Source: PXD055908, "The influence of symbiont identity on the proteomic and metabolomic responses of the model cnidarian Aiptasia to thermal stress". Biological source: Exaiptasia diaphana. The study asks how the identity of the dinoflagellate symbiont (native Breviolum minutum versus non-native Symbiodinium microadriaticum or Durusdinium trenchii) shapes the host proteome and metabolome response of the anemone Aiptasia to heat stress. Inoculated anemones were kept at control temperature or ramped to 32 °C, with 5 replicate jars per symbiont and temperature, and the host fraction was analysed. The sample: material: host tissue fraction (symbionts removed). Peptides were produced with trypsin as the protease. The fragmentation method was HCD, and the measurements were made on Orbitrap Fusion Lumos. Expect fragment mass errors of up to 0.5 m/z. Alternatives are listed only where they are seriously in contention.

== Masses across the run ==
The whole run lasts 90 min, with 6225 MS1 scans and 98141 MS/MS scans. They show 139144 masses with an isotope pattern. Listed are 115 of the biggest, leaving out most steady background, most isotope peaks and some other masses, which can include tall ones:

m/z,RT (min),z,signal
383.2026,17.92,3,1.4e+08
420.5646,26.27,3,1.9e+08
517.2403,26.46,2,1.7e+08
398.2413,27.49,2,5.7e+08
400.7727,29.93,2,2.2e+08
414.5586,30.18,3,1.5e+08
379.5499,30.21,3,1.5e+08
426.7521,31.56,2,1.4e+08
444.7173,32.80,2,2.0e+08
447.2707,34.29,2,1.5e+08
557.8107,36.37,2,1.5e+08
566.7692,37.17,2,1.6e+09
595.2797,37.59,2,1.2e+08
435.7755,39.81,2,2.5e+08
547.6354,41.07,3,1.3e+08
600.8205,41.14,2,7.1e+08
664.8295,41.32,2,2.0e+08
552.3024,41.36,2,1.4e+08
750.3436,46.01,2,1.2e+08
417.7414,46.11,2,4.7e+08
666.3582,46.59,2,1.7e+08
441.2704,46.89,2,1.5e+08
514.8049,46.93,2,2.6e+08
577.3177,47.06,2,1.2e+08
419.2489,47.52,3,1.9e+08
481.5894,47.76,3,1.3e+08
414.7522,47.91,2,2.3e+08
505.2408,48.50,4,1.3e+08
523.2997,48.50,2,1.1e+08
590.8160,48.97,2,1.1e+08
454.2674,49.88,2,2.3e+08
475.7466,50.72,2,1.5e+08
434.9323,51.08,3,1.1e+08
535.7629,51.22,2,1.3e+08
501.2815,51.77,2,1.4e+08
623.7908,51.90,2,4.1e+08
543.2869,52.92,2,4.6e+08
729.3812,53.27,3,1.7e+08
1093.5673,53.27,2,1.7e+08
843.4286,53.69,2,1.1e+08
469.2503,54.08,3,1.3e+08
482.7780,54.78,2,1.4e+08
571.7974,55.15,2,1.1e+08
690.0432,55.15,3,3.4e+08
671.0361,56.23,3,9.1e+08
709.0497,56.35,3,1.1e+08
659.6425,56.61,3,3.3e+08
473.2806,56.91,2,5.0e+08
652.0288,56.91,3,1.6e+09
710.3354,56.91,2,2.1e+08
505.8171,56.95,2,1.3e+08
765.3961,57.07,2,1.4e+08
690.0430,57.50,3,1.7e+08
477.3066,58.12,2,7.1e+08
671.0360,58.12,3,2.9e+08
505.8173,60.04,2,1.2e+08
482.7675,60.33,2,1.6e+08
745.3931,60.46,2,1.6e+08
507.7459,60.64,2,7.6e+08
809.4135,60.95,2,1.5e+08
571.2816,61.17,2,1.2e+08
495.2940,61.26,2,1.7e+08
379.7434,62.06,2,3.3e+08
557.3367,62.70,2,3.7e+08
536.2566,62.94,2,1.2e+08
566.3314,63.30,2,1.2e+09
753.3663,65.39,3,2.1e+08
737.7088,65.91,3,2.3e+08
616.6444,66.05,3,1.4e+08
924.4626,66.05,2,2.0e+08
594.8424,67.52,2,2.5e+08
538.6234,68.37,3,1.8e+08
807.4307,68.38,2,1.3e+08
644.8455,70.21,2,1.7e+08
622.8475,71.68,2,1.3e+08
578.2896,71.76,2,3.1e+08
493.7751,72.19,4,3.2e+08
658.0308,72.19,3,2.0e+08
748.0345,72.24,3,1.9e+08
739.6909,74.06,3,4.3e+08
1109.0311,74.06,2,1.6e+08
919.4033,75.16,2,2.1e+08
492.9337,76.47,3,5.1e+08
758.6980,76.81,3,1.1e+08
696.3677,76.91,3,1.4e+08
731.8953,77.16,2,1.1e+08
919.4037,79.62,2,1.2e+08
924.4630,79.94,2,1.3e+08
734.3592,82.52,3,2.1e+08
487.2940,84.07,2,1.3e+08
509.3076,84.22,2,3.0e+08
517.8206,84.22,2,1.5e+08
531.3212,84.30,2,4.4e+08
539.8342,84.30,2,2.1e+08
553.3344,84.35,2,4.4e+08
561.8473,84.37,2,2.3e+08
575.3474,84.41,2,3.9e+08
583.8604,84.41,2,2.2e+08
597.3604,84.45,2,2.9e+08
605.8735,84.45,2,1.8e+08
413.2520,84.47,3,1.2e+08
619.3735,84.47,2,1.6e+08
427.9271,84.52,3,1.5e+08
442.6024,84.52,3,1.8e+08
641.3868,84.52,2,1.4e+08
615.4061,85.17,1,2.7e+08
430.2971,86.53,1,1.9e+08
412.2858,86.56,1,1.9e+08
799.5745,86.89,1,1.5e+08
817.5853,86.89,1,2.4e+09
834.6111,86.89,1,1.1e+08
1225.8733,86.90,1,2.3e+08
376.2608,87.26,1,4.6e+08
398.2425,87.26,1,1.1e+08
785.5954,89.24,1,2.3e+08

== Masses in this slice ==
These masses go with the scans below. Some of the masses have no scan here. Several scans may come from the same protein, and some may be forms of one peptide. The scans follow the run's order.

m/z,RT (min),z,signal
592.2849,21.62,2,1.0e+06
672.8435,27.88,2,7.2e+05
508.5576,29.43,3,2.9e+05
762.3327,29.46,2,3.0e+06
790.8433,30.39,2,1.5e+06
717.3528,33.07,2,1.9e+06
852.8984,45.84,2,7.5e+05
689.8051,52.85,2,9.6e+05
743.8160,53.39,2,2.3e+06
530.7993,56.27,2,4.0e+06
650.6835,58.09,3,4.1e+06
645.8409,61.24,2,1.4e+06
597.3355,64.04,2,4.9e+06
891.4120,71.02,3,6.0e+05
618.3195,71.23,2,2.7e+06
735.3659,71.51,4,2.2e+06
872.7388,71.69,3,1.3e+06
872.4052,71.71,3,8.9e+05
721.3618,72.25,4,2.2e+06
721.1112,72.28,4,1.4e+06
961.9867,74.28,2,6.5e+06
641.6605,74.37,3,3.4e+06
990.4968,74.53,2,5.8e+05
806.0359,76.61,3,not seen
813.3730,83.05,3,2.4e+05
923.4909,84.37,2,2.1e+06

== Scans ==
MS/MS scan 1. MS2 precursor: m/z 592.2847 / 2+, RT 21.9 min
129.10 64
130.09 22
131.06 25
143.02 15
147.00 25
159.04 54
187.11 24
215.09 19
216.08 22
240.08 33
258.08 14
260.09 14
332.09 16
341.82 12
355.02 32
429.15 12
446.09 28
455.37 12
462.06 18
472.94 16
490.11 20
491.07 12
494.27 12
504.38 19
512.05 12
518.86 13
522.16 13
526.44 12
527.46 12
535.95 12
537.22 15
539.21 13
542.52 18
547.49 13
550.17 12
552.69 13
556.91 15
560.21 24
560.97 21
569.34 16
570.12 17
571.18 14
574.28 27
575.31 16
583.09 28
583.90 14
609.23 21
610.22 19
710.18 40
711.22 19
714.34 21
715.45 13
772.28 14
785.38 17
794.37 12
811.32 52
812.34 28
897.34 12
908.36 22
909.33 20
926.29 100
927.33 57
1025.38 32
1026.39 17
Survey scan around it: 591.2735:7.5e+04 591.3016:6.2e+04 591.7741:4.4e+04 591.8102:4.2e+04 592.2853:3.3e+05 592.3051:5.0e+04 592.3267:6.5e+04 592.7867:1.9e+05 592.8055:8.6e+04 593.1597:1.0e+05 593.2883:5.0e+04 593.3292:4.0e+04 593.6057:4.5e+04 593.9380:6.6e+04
Assignments:
ion	m/z
y1	147.00
y3	332.09
y4	446.09
y5	609.23
y6	710.18
y7	811.32
y8	926.29
y9	1025.38
y10++	556.91
b2	159.04
b3	258.08
y1-H2O	129.10
y4-NH3	429.15
y8-H2O	908.36
b3-H2O	240.08
b4-H2O	355.02
a2	131.06
prec-H2O++	583.09
y6 isotope	711.22
y7 isotope	812.34
y8 isotope	927.33
y9 isotope	1026.39
Match: ASVDTTYNGQK [0.99]

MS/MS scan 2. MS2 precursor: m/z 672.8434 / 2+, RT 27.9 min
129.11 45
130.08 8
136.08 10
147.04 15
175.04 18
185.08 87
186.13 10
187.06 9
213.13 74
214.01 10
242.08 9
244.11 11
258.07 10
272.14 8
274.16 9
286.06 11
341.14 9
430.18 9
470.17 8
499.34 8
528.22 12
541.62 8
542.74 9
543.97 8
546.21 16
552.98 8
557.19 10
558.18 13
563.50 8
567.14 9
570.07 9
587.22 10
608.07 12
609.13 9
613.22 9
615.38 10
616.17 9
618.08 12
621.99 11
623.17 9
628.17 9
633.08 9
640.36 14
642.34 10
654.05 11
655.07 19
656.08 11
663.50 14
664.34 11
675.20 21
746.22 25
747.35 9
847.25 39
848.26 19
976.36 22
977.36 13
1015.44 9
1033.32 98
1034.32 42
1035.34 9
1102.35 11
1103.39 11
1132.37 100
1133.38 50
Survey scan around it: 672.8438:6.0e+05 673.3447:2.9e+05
Assignments:
ion	m/z
y1	175.04
y4	546.21
y5	675.20
y6	746.22
y7	847.25
y8	976.36
y9	1033.32
y10	1132.37
b2	213.13
a2	185.08
a4	341.14
a5	470.17
y6 isotope	747.35
y7 isotope	848.26
y8 isotope	977.36
y9 isotope	1034.32
y10 isotope	1133.38
Match: VIVGETAEQENR [0.99]

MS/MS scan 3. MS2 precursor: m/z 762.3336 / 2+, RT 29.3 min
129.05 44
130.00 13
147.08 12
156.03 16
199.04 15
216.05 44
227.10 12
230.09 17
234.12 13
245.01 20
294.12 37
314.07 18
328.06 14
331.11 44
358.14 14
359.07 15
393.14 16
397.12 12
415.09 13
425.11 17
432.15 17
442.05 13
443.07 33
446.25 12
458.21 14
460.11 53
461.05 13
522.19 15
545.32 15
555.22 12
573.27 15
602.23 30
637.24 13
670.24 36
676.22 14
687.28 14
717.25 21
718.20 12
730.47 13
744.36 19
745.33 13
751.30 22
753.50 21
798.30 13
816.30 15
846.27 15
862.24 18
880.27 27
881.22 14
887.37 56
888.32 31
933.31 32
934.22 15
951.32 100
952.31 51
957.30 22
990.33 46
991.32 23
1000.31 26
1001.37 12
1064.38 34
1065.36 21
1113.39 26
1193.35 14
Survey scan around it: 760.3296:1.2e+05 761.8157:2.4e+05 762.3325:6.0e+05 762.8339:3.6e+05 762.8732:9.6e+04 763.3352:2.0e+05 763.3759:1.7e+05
Assignments:
ion	m/z
y1	147.08
y2	294.12
y3	393.14
y4	522.19
y5	637.24
y6	751.30
y7	880.27
y8	951.32
y9	1064.38
y10	1193.35
b2	216.05
b3	331.11
b4	460.11
b5	573.27
b8	887.37
y1-H2O	129.05
b2-NH3	199.04
b3-NH3	314.07
b4-H2O	442.05
b4-NH3	443.07
b5-H2O	555.22
b10-H2O	1113.39
a4	432.15
prec-H2O++	753.50
b4 isotope	461.05
y7 isotope	881.22
b8 isotope	888.32
y8 isotope	952.31
y9 isotope	1065.36
Match: TNDEIAENDEVM(ox)K [0.99]

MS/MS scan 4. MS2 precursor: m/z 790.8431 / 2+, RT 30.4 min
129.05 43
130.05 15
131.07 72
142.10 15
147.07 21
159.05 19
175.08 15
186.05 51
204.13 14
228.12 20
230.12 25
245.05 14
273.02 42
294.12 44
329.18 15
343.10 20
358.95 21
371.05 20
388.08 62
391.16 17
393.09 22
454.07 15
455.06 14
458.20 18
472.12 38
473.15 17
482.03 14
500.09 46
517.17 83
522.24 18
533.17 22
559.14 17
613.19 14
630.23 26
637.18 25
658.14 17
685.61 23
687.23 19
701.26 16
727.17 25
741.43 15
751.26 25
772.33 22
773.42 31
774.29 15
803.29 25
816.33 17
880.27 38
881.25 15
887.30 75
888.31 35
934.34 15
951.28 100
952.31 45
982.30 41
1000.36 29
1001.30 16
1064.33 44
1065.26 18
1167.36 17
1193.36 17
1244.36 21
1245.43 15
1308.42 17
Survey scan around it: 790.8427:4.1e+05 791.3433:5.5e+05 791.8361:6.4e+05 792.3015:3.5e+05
Against scan 3, the neutral mass is about 57.02 Da heavier. Recurring here: that scan's y3, y4, y5, y6, y7, y8, y9 and y10. Shifted by that mass: that scan's b2 to 273.02, b3 to 388.08, b4 to 517.17, b5 to 630.23.
Assignments:
ion	m/z
y1	147.07
y2	294.12
y3	393.09
y4	522.24
y5	637.18
y6	751.26
y7	880.27
y8	951.28
y9	1064.33
y10	1193.36
y11	1308.42
b1	159.05
b2	273.02
b3	388.08
b4	517.17
b5	630.23
b6	701.26
y1-H2O	129.05
y8-NH3	934.34
b3-NH3	371.05
b4-NH3	500.09
b5-NH3	613.19
a1	131.07
a2	245.05
y7 isotope	881.25
y8 isotope	952.31
y9 isotope	1065.26
Match: (cam)-TNDEIAENDEVM(ox)K [0.85]

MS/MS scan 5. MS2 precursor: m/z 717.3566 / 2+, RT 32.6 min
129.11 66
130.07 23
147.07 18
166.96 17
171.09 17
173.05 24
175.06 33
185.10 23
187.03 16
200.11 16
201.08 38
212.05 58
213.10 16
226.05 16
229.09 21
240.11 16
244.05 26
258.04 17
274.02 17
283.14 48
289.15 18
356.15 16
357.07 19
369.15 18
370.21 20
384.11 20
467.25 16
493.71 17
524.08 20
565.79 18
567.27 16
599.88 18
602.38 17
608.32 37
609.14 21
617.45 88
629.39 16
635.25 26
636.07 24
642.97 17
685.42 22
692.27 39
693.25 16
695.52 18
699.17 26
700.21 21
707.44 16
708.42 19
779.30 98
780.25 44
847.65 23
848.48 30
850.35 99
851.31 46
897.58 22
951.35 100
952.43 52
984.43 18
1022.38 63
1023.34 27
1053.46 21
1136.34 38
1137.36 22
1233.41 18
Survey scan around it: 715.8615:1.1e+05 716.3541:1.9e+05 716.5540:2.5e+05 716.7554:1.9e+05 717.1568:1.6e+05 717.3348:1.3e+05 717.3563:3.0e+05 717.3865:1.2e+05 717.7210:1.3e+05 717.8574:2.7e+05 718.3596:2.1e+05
Assignments:
ion	m/z
y1	175.06
y3	467.25
y5	635.25
y6	692.27
y7	779.30
y8	850.35
y9	951.35
y10	1022.38
y11	1136.34
y12	1233.41
y12++	617.45
b2	201.08
b6-NH3	567.27
a2	173.05
a4	384.11
prec-H2O++	708.42
y6 isotope	693.25
y7 isotope	780.25
y8 isotope	851.31
y9 isotope	952.43
y10 isotope	1023.34
y11 isotope	1137.36
Match: ISPNATASGPAYER [0.99]

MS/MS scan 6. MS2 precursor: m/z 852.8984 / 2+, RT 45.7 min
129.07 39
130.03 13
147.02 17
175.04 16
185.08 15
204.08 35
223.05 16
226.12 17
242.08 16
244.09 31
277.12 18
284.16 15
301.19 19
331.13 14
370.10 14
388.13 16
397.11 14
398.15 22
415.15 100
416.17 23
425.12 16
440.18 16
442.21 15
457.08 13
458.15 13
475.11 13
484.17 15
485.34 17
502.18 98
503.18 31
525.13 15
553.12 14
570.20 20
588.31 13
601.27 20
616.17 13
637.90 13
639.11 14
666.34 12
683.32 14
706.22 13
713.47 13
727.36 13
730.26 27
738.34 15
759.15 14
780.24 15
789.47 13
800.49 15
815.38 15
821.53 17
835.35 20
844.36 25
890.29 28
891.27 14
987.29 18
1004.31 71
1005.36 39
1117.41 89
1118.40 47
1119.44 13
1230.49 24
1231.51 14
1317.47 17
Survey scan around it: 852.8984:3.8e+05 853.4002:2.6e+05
Assignments:
ion	m/z
y1	147.02
y2	204.08
y4	415.15
y5	502.18
y6	601.27
y7	730.26
y8	890.29
y9	1004.31
y10	1117.41
y11	1230.49
y12	1317.47
b4	388.13
b5	475.11
b6	588.31
b8	815.38
y1-H2O	129.07
y4-H2O	397.11
y4-NH3	398.15
y5-H2O	484.17
y9-NH3	987.29
b3-H2O	242.08
b4-H2O	370.10
b5-H2O	457.08
b5-NH3	458.15
b6-H2O	570.20
b7-H2O	683.32
y4 isotope	416.17
y5 isotope	503.18
y8 isotope	891.27
y9 isotope	1005.36
y10 isotope	1118.40
y11 isotope	1231.51
Match: GSDQSILNC(cam)EVSPNGK [0.99]

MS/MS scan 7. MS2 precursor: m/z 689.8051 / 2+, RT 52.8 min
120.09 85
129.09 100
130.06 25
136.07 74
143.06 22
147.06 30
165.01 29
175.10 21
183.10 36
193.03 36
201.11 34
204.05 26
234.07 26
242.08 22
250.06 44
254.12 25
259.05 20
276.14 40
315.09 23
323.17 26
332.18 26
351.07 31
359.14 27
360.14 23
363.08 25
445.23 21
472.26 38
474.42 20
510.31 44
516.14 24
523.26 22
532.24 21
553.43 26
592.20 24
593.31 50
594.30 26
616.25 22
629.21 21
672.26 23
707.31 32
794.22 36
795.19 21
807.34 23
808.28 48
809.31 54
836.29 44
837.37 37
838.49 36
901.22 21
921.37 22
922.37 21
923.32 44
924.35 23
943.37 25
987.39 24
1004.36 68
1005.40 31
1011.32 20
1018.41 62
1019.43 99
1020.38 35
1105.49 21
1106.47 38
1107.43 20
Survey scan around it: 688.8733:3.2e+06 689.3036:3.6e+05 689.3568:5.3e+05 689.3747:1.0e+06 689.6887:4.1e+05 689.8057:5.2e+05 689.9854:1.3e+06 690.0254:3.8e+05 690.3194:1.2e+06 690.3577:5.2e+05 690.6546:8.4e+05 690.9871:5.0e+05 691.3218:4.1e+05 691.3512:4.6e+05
Assignments:
ion	m/z
y1	147.06
y2	234.07
y5	593.31
y8	836.29
y9	923.32
y1-H2O	129.09
b10-H2O	1011.32
a2	193.03
a6	629.21
imm. F	120.09
y9 isotope	924.35
Match: YGSFSDGAPFDSK via the M+1 peak [0.99]

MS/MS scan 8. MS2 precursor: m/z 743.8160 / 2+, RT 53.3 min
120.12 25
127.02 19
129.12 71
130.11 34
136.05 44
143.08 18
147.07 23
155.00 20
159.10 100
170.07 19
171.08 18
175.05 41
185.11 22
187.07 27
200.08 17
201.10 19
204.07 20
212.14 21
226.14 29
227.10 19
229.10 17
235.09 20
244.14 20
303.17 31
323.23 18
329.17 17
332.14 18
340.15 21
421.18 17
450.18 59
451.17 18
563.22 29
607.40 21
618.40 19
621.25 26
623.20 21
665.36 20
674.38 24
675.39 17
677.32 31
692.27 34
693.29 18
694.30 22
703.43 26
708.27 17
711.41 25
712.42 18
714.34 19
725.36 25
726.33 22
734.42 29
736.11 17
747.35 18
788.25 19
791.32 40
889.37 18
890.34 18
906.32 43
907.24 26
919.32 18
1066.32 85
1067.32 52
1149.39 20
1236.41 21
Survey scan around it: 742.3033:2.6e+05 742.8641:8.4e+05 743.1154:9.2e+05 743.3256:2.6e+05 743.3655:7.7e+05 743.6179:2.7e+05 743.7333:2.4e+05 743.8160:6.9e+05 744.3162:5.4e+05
Assignments:
ion	m/z
y1	175.05
y2	303.17
y3	450.18
y4	563.22
y5	677.32
y6	791.32
y7	906.32
y8	1066.32
y9++	607.40
b3	421.18
y7-NH3	889.37
imm. F	120.12
y3 isotope	451.17
y8 isotope	1067.32
Match: WSM(ox)C(cam)DNNLFQR [0.99]

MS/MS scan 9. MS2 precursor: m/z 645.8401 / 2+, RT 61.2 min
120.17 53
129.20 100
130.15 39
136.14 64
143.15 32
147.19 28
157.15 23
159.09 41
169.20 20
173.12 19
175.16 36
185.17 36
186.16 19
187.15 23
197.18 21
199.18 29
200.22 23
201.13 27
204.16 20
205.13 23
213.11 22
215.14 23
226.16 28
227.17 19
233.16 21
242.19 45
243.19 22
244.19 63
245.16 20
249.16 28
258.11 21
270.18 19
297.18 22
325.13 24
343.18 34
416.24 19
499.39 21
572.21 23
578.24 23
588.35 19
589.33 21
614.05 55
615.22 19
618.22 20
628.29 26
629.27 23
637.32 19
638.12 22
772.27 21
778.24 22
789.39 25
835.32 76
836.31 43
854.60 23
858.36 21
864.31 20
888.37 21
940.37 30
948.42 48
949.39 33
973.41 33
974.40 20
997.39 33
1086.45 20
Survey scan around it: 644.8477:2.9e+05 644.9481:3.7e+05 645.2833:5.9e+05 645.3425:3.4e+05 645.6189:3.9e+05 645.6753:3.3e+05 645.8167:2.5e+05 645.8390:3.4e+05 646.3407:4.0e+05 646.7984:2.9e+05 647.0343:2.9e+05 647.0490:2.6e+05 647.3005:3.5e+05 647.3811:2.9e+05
Assignments:
ion	m/z
y1	204.16
y5	578.24
y7	778.24
y8	835.32
y9	948.42
b2	244.19
b3	343.18
b10	940.37
b3-H2O	325.13
imm. F	120.17
y8 isotope	836.31
y9 isotope	949.39
Match: ENVLGAEGLGFK(cam) [0.25] / ENVLGAE(cam)GLGFK [0.25]
The doubt is over which residue is modified.

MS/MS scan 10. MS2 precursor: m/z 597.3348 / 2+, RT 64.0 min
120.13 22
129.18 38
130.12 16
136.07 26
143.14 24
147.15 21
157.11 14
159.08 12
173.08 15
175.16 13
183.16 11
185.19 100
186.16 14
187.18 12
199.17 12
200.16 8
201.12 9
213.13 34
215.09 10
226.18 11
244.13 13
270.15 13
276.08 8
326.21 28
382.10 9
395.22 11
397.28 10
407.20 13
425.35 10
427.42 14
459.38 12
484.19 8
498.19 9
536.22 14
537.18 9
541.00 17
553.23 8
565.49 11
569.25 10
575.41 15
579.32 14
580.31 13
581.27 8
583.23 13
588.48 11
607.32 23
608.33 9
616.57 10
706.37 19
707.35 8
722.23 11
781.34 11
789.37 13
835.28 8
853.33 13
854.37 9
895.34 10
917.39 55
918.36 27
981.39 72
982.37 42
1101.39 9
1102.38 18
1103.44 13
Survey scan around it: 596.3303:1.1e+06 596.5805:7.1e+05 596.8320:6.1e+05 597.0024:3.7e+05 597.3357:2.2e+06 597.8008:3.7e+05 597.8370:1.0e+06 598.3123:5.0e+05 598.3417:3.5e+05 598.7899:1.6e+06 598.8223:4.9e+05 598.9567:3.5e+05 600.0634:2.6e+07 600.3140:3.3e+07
Assignments:
ion	m/z
y1	147.15
y3	407.20
y4	536.22
y5	607.32
y6	706.37
y7	853.33
y7++	427.42
y9	981.39
y10++	541.00
b2	213.13
b3	270.15
y1-H2O	129.18
b6-H2O	569.25
a2	185.19
prec-H2O++	588.48
imm. F	120.13
y5 isotope	608.33
y6 isotope	707.35
y7 isotope	854.37
y9 isotope	982.37
Match: LVGAM(ox)VAEFIK [0.98]

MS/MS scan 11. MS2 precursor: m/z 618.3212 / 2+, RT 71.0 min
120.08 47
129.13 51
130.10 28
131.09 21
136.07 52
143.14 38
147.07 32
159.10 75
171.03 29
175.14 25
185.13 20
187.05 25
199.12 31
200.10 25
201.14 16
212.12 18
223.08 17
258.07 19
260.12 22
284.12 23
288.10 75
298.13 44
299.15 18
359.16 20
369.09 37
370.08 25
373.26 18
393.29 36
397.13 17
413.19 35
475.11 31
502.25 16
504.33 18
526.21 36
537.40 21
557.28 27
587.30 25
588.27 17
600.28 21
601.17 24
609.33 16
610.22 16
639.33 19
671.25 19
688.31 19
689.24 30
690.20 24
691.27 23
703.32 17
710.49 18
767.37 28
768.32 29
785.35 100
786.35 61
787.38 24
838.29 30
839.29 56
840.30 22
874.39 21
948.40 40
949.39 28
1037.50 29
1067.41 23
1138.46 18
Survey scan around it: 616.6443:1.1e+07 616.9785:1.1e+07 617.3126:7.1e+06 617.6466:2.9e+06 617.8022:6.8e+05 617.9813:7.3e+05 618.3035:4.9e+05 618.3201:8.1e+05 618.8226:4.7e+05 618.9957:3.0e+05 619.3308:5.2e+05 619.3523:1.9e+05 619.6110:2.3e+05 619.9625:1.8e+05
Assignments:
ion	m/z
y1	147.07
y3	373.26
y4	502.25
y5	688.31
y6	785.35
y6++	393.29
y7	948.40
y7++	475.11
b3	288.10
y1-H2O	129.13
y5-NH3	671.25
y6-H2O	767.37
y6-NH3	768.32
y2 or a3	260.12
prec-H2O++	609.33
imm. Y	136.07
y6 isotope	786.35
y7 isotope	949.39
Match: TGEYPWEIIK [0.99]

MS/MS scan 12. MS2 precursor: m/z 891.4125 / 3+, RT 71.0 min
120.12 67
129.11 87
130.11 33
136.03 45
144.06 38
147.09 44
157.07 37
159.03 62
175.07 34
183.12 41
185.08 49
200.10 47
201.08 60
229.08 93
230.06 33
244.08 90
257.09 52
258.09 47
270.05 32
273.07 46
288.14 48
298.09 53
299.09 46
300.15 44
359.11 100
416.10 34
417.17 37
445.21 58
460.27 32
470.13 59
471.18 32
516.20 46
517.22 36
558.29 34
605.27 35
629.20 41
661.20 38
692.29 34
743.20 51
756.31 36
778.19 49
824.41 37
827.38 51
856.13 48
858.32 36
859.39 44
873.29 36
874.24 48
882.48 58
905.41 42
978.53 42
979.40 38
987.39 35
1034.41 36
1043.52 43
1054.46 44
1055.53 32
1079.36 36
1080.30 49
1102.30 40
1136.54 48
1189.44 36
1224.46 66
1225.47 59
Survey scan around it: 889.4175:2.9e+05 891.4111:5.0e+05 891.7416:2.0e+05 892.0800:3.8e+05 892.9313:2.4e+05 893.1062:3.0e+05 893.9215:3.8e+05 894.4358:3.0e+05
Assignments:
ion	m/z
y1	147.09
y3	359.11
y4	460.27
y8	827.38
y9	987.39
y10	1102.30
y11	1189.44
y12++	692.29
y15++	856.13
y16++	905.41
y18++	1043.52
y19++	1079.36
y20++	1136.54
b2	229.08
b5	516.20
y1-H2O	129.11
a2	201.08
imm. F	120.12
Match: LDATDAEFVDVIH(cam)SDC(cam)PNVGTPDK [0.85]

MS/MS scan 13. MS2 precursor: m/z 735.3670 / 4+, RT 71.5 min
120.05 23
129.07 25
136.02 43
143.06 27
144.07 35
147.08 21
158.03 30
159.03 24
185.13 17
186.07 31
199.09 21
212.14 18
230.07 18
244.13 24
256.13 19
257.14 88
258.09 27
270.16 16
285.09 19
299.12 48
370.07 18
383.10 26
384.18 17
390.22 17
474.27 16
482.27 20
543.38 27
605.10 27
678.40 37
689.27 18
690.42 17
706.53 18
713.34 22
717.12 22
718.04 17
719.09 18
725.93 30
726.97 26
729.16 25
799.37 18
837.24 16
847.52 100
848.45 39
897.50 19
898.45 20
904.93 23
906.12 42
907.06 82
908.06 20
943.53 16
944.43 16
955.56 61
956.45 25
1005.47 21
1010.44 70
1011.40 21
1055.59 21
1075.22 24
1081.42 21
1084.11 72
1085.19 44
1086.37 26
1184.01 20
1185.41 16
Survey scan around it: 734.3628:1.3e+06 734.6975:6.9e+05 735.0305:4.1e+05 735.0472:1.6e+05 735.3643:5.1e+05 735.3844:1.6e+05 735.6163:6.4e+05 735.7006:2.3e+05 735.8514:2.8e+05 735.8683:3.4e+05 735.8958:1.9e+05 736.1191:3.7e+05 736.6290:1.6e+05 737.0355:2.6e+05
Assignments:
ion	m/z
y1	147.08
y4	474.27
y12++	706.53
y14++	799.37
y15++	847.52
y16++	904.93
y17++	955.56
y18++	1005.47
y19++	1055.59
y20++	1084.11
y22++	1184.01
b2	186.07
b3	299.12
b14++	729.16
y1-H2O	129.07
y2-H2O	244.13
a2	158.03
imm. F	120.05
Match: NAILC(cam)SIGTVTDPNAH(cam)HDFVTSGVLDK [0.30] / NAILC(cam)SIGTVTDPNAHH(cam)DFVTSGVLDK [0.30] / NAILC(cam)SIGTVTDPNAHHD(cam)FVTSGVLDK [0.10]
The doubt is over which residue is modified.

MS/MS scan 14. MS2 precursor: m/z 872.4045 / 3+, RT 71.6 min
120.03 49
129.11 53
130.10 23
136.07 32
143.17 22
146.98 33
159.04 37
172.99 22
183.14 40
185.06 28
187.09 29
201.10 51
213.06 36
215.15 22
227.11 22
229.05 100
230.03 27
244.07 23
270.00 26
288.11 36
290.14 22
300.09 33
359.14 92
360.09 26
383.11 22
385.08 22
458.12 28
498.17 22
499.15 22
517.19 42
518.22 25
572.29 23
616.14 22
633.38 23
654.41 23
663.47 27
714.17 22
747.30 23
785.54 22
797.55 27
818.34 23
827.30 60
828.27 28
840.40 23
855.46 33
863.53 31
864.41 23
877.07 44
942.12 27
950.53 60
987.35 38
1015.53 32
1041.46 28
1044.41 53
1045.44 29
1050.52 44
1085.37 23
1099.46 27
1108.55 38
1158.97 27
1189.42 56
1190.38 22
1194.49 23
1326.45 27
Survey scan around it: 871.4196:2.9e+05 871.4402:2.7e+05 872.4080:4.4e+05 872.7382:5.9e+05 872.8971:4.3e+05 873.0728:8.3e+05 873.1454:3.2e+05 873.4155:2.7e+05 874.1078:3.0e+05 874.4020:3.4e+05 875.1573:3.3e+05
Relative to scan 12, the neutral mass is about 57.02 Da lighter. Shared peaks include that scan's b2, y1, y3, y9 and y11. Shifted by that mass, divided by the ion's charge: that scan's y16++ to 877.07, y19++ to 1050.52.
Assignments:
ion	m/z
y1	146.98
y3	359.14
y5	517.19
y6	616.14
y9	987.35
y11	1189.42
y12	1326.45
y16++	877.07
y17++	950.53
y19++	1050.52
y21++	1158.97
y22++	1194.49
b2	229.05
b3	300.09
b13++	714.17
y1-H2O	129.11
y2-H2O	244.07
y10-NH3	1085.37
y15-H2O++	818.34
b4-H2O	383.11
b5-H2O	498.17
a2	201.10
y8 or y15++	827.30
y20-NH3++ or y20-H2O++	1099.46
imm. F	120.03
y3 isotope	360.09
y11 isotope	1190.38
Match: LDATDAEFVDVIHSDC(cam)PNVGTPDK [0.99]

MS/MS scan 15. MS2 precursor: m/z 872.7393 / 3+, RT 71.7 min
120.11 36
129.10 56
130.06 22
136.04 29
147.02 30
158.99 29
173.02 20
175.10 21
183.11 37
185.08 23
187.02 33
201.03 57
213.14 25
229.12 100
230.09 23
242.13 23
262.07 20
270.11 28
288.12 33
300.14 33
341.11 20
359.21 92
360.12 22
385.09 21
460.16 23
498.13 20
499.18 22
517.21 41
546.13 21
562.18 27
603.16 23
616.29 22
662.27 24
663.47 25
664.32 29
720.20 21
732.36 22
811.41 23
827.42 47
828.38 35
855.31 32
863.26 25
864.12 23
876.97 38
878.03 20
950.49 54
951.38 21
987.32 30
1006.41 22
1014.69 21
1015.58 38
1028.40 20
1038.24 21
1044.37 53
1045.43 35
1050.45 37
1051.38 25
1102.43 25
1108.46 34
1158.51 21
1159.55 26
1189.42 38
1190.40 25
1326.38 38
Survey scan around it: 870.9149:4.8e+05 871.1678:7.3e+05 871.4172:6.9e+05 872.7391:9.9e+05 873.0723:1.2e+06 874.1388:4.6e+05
Assignments:
ion	m/z
y1	147.02
y2	262.07
y3	359.21
y4	460.16
y5	517.21
y6	616.29
y8	827.42
y9	987.32
y10	1102.43
y11	1189.42
y12	1326.38
y13++	720.20
y16++	876.97
y17++	950.49
y20++	1108.46
b2	229.12
b3	300.14
b8	863.26
y1-H2O	129.10
y3-H2O	341.11
b5-H2O	498.13
a2	201.03
y5-H2O or b5-NH3	499.18
y18-NH3++ or y18-H2O++	1006.41
y19++ or b19++	1050.45
y21++ or b11-H2O	1158.51
imm. F	120.11
y3 isotope	360.12
y11 isotope	1190.40
Match: LDATDAEFVDVIHSDC(cam)PNVGTPDK via the M+1 peak [0.99]

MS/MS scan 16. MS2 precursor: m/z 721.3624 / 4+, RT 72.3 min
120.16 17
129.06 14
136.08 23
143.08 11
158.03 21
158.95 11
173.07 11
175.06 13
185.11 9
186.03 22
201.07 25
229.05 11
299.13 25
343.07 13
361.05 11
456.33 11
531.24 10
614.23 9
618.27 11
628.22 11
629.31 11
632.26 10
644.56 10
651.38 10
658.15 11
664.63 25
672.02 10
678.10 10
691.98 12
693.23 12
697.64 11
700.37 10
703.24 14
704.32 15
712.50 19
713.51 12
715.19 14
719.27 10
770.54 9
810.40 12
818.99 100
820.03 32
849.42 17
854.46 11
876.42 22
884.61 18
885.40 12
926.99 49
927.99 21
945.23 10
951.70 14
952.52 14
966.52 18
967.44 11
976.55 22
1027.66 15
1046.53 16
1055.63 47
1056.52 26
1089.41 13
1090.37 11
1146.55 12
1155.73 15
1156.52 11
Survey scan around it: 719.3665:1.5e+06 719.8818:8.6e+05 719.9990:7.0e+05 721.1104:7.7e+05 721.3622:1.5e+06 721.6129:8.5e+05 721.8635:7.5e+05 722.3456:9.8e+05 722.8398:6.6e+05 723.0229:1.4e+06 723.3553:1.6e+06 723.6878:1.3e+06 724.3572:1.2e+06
Assignments:
ion	m/z
y5	531.24
y6	618.27
y7	719.27
y14++	770.54
y15++	818.99
y16++	876.42
y17++	926.99
y18++	976.55
y20++	1055.63
y22++	1155.73
b2	186.03
b3	299.13
b13++	672.02
y1-H2O	129.06
y4-H2O	456.33
a2	158.03
y20+++ or y13-H2O++	704.32
imm. F	120.16
Match: NAILC(cam)SIGTVTDPNAHHDFVTSGVLDK via the M+1 peak [0.99]

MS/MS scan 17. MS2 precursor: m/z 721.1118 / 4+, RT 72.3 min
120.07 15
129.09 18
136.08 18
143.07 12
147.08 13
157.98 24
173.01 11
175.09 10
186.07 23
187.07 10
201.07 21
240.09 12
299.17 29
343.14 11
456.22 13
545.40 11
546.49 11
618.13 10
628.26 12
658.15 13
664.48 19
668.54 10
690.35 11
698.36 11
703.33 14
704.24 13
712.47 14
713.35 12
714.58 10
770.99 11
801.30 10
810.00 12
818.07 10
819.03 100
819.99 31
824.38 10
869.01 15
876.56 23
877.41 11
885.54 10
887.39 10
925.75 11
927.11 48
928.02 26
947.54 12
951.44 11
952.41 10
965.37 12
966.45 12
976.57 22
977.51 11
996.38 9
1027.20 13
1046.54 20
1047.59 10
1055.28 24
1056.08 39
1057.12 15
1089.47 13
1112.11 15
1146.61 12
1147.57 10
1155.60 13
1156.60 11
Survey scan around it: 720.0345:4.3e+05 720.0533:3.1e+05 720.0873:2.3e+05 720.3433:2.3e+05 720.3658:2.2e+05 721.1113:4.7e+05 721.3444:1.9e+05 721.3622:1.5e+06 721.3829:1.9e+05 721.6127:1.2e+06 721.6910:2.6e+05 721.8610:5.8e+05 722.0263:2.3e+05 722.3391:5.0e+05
Assignments:
ion	m/z
y1	147.08
y9	965.37
y15++	819.03
y16++	876.56
y17++	927.11
y18++	976.57
y19++	1027.20
y21++	1112.11
y22++	1155.60
b2	186.07
b3	299.17
y1-H2O	129.09
y9-H2O	947.54
imm. F	120.07
Match: NAILC(cam)SIGTVTDPNAHHDFVTSGVLDK [0.99]

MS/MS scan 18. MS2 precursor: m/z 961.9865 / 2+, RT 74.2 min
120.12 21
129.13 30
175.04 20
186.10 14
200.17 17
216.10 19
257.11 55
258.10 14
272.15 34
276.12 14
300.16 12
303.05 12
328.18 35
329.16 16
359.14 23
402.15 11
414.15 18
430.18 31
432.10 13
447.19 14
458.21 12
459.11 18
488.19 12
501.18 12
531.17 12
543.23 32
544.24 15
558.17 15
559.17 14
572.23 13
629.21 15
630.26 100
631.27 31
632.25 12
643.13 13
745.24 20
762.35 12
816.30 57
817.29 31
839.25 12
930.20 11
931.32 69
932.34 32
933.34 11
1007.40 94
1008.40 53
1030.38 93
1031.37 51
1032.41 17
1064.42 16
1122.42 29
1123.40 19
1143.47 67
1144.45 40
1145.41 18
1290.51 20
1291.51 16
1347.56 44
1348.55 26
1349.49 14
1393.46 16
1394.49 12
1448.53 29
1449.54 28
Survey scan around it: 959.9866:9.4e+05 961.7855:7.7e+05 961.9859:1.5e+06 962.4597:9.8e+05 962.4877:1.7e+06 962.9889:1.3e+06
Assignments:
ion	m/z
y1	175.04
y2	276.12
y5	543.23
y6	630.26
y7	745.24
y8	816.30
y9	931.32
y10	1030.38
y11	1143.47
y11++	572.23
y12	1290.51
y13	1347.56
y14	1448.53
b2	129.13
b3	257.11
b4	328.18
b5-NH3	458.21
b6-H2O	558.17
b8-H2O	762.35
a5	447.19
imm. F	120.12
y5 isotope	544.24
y6 isotope	631.27
y8 isotope	817.29
y9 isotope	932.34
y10 isotope	1031.37
y11 isotope	1144.45
y12 isotope	1291.51
y13 isotope	1348.55
y14 isotope	1449.54
Match: AGQAFTGFIVDADSPGITR [0.99]

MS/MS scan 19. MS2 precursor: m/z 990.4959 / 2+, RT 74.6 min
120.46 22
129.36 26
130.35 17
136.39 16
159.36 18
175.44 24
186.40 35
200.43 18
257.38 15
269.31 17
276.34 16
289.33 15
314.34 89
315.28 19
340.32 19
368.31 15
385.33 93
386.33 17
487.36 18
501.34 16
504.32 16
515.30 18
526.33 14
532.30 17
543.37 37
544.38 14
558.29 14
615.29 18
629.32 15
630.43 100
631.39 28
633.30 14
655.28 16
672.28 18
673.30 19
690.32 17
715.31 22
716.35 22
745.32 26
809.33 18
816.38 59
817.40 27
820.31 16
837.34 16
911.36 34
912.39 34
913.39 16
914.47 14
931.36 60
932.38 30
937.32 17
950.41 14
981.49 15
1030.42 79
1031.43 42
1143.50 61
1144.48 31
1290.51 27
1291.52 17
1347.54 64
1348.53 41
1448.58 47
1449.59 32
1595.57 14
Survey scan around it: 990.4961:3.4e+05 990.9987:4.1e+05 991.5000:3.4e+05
Against scan 18, the neutral mass is about 57.02 Da heavier. Recurring here: that scan's y7, y8, y9, y10, y11, y12, y13 and y14. Moved by the same mass: that scan's b3 to 314.34, b4 to 385.33.
Assignments:
ion	m/z
y2	276.34
y5	543.37
y6	630.43
y7	745.32
y8	816.38
y9	931.36
y10	1030.42
y11	1143.50
y12	1290.51
y13	1347.54
y14	1448.58
y15	1595.57
b3	314.34
b4	385.33
b5	532.30
b6	633.30
b7	690.32
b8	837.34
b9	950.41
y5-NH3	526.33
b4-NH3	368.31
b5-NH3	515.30
b6-H2O	615.29
b7-H2O	672.28
b7-NH3	673.30
b8-NH3	820.31
a5	504.32
a8	809.33
prec-H2O++	981.49
b4 isotope	386.33
y5 isotope	544.38
y6 isotope	631.39
y8 isotope	817.40
y9 isotope	932.38
y10 isotope	1031.43
y11 isotope	1144.48
y12 isotope	1291.52
y13 isotope	1348.53
y14 isotope	1449.59
Match: (cam)-AGQAFTGFIVDADSPGITR [0.65]

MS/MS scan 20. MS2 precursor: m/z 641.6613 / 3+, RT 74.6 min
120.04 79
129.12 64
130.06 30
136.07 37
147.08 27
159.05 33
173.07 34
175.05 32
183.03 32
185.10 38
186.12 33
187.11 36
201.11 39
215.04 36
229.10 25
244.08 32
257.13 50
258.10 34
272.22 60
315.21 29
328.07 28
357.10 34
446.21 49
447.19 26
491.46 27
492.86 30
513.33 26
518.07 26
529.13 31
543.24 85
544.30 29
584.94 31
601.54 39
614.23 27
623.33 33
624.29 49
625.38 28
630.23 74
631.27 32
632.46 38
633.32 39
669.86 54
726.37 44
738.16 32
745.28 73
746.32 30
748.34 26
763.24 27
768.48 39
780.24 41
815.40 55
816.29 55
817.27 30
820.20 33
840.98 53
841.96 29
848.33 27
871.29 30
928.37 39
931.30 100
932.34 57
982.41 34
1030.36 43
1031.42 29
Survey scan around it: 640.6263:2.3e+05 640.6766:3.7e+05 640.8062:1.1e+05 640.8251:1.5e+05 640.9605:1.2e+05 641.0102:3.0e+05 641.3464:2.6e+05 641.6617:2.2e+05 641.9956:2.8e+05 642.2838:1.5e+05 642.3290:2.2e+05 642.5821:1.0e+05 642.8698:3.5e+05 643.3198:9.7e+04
Same neutral mass as scan 18, at another charge and at about the same time. The peaks in common include that scan's b4, y1, y5, y6, y7, y8, y9 and y10.
Assignments:
ion	m/z
y1	175.05
y4	446.21
y5	543.24
y6	630.23
y7	745.28
y8	816.29
y9	931.30
y10	1030.36
b3	257.13
b4	328.07
b8	780.24
b8-NH3	763.24
a3	229.10
imm. F	120.04
y5 isotope	544.30
y6 isotope	631.27
y7 isotope	746.32
y8 isotope	817.27
y9 isotope	932.34
y10 isotope	1031.42
Match: AGQAFTGFIVDADSPGITR [0.99]

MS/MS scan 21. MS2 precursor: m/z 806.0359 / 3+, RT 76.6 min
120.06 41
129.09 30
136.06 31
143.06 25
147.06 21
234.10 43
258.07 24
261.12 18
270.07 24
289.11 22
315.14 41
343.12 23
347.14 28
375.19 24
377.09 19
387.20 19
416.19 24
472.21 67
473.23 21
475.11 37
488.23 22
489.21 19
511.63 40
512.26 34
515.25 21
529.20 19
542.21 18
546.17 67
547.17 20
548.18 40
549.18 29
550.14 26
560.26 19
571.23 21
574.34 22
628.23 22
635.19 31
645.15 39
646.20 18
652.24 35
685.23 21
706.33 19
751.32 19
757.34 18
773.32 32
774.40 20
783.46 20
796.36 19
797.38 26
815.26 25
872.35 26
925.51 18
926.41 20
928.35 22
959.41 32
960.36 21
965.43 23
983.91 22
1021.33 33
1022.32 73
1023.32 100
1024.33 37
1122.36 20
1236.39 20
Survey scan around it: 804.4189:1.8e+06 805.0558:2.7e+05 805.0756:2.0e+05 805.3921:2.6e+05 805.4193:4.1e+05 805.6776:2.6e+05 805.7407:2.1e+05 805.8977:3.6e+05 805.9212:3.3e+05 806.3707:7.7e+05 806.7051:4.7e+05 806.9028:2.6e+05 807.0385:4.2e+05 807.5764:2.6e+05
Assignments:
ion	m/z
y1	147.06
y3	375.19
y4	472.21
y5	635.19
y8	965.43
b2	289.11
b4	475.11
b5	546.17
b6	645.15
b7	773.32
b8	872.35
b15++	783.46
b19++	1021.33
y1-H2O	129.09
y2-H2O	258.07
a2	261.12
imm. F	120.06
imm. Y	136.06
y4 isotope	473.23
b5 isotope	547.17
b6 isotope	646.20
b7 isotope	774.40
Match: (cam)-C(cam)AADAVQVFGGNGFNTDYPVEK [0.55] / C(cam)AAD(cam)AVQVFGGNGFNTDYPVEK [0.05]
The doubt is over which residue is modified.

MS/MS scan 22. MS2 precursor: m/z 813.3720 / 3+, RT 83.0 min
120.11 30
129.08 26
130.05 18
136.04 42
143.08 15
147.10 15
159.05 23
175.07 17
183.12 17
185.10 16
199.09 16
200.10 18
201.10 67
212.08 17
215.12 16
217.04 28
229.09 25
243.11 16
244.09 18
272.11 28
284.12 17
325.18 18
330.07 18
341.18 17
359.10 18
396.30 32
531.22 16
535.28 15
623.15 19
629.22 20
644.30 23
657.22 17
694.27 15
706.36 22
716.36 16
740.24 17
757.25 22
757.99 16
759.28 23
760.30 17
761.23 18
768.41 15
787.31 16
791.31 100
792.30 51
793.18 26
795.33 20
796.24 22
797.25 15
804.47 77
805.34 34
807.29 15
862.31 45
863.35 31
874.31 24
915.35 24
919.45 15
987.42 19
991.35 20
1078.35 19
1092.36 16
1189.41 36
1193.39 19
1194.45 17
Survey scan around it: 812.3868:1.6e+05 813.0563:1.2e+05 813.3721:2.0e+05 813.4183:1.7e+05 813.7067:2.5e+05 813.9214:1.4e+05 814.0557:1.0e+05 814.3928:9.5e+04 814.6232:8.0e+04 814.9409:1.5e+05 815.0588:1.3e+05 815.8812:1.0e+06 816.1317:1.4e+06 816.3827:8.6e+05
Assignments:
ion	m/z
y1	175.07
y2	272.11
y4	531.22
y5	694.27
y6	791.31
y6++	396.30
y7	862.31
y8	991.35
y9	1078.35
b2	229.09
b7	706.36
a2	201.10
a3	330.07
prec-H2O+++	807.29
imm. F	120.11
imm. Y	136.04
y6 isotope	792.30
y7 isotope	863.35
Match: DLEGGSFYLYTNSEAPYC(cam)VPR [0.99]

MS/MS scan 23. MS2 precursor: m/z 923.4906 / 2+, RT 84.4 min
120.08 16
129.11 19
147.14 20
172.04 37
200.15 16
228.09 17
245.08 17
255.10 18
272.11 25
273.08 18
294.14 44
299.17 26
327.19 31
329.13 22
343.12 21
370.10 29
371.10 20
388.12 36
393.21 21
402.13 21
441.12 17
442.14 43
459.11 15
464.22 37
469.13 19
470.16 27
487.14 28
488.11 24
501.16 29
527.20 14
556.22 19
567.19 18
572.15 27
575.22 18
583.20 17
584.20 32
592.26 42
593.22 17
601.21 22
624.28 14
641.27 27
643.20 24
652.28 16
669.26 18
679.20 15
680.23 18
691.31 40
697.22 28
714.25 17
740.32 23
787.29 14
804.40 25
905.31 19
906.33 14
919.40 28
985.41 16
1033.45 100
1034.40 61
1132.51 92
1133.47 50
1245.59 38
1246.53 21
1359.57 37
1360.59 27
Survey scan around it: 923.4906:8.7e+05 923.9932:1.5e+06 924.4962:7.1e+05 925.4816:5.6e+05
Assignments:
ion	m/z
y1	147.14
y2	294.14
y3	393.21
y4	464.22
y5	592.26
y6	691.31
y7	804.40
y8	919.40
y9	1033.45
y10	1132.51
y11	1245.59
y12	1359.57
y12++	680.23
b2	172.04
b4	388.12
b5	487.14
b6	601.21
b7	714.25
y1-H2O	129.11
y5-NH3	575.22
b3-H2O	255.10
b4-H2O	370.10
b5-H2O	469.13
b5-NH3	470.16
b6-H2O	583.20
b6-NH3	584.20
b7-NH3	697.22
a3	245.08
a5	459.11
y14++ or y7-NH3	787.29
imm. F	120.08
y5 isotope	593.22
y9 isotope	1034.40
y10 isotope	1133.47
y11 isotope	1246.53
y12 isotope	1360.59
Match: GNTDVNLVNDIVQAVFK [0.99]

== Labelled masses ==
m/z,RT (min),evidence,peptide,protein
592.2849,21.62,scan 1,ASVDTTYNGQK,Uncharacterized protein (A0A913X4R9)
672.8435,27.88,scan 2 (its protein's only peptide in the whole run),VIVGETAEQENR,medium-chain acyl-CoA ligase (A0A913XLB6) (rests on one peptide)
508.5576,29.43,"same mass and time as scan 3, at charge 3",TNDEIAENDEVM(ox)K,Uncharacterized protein (A0A913XY70)
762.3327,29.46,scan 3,TNDEIAENDEVM(ox)K,Uncharacterized protein (A0A913XY70)
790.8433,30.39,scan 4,(cam)-TNDEIAENDEVM(ox)K,Uncharacterized protein (A0A913XY70)
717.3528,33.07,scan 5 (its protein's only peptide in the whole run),ISPNATASGPAYER,E3 ubiquitin-protein ligase (A0A913XPI6) (rests on one peptide)
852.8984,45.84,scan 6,GSDQSILNC(cam)EVSPNGK,Uncharacterized protein (A0A913X1Z5)
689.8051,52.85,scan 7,YGSFSDGAPFDSK via the M+1 peak,PLAT domain-containing protein (A0A913X1M7)
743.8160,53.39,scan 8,WSM(ox)C(cam)DNNLFQR,Uncharacterized protein (A0A913X4R9)
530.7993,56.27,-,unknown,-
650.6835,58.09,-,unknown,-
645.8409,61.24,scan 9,ENVLGAEGLGFK(cam) (only a guess),"Medium-chain specific acyl-CoA dehydrogenase, mitochondrial (A0A913XUA5), if the peptide is right"
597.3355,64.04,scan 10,LVGAM(ox)VAEFIK,PLAT domain-containing protein (A0A913X1M7)
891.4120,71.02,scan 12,LDATDAEFVDVIH(cam)SDC(cam)PNVGTPDK,PLAT domain-containing protein (A0A913X1M7)
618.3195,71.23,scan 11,TGEYPWEIIK,"Medium-chain specific acyl-CoA dehydrogenase, mitochondrial (A0A913XUA5)"
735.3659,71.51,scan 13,NAILC(cam)SIGTVTDPNAH(cam)HDFVTSGVLDK (only a guess),"Uncharacterized protein (A0A913XY70), if the peptide is right"
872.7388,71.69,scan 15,LDATDAEFVDVIHSDC(cam)PNVGTPDK via the M+1 peak,PLAT domain-containing protein (A0A913X1M7)
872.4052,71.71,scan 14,LDATDAEFVDVIHSDC(cam)PNVGTPDK,PLAT domain-containing protein (A0A913X1M7)
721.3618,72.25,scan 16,NAILC(cam)SIGTVTDPNAHHDFVTSGVLDK via the M+1 peak,Uncharacterized protein (A0A913XY70)
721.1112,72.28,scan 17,NAILC(cam)SIGTVTDPNAHHDFVTSGVLDK,Uncharacterized protein (A0A913XY70)
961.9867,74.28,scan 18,AGQAFTGFIVDADSPGITR,"Medium-chain specific acyl-CoA dehydrogenase, mitochondrial (A0A913XUA5)"
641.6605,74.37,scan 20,AGQAFTGFIVDADSPGITR,"Medium-chain specific acyl-CoA dehydrogenase, mitochondrial (A0A913XUA5)"
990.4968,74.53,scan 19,(cam)-AGQAFTGFIVDADSPGITR (uncertain),"Medium-chain specific acyl-CoA dehydrogenase, mitochondrial (A0A913XUA5), if the peptide is right"
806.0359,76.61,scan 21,(cam)-C(cam)AADAVQVFGGNGFNTDYPVEK (uncertain),"Medium-chain specific acyl-CoA dehydrogenase, mitochondrial (A0A913XUA5), if the peptide is right"
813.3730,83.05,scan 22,DLEGGSFYLYTNSEAPYC(cam)VPR,PLAT domain-containing protein (A0A913X1M7)
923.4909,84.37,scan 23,GNTDVNLVNDIVQAVFK,Uncharacterized protein (A0A913XY70)

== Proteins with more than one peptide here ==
- Scans 1 and 8: 2 peptides of Uncharacterized protein (A0A913X4R9). These scans cover residues 33-43 and 55-65 of its 133 residues.
- Scans 3, 4, 16, 17 and 23: 3 peptides of Uncharacterized protein (A0A913XY70). These scans cover residues 569-581, 601-617 and 693-719 of its 814 residues. Scan 13 may belong here too.
- Scans 7, 10, 12, 14, 15 and 22: 4 peptides of PLAT domain-containing protein (A0A913X1M7). These scans cover residues 31-43, 150-160, 222-245 and 337-357 of its 516 residues.
- Scans 11, 18 and 20: 2 peptides of Medium-chain specific acyl-CoA dehydrogenase, mitochondrial (A0A913XUA5). These scans cover residues 78-87 and 221-239 of its 430 residues. Scans 9, 19 and 21 may belong here too.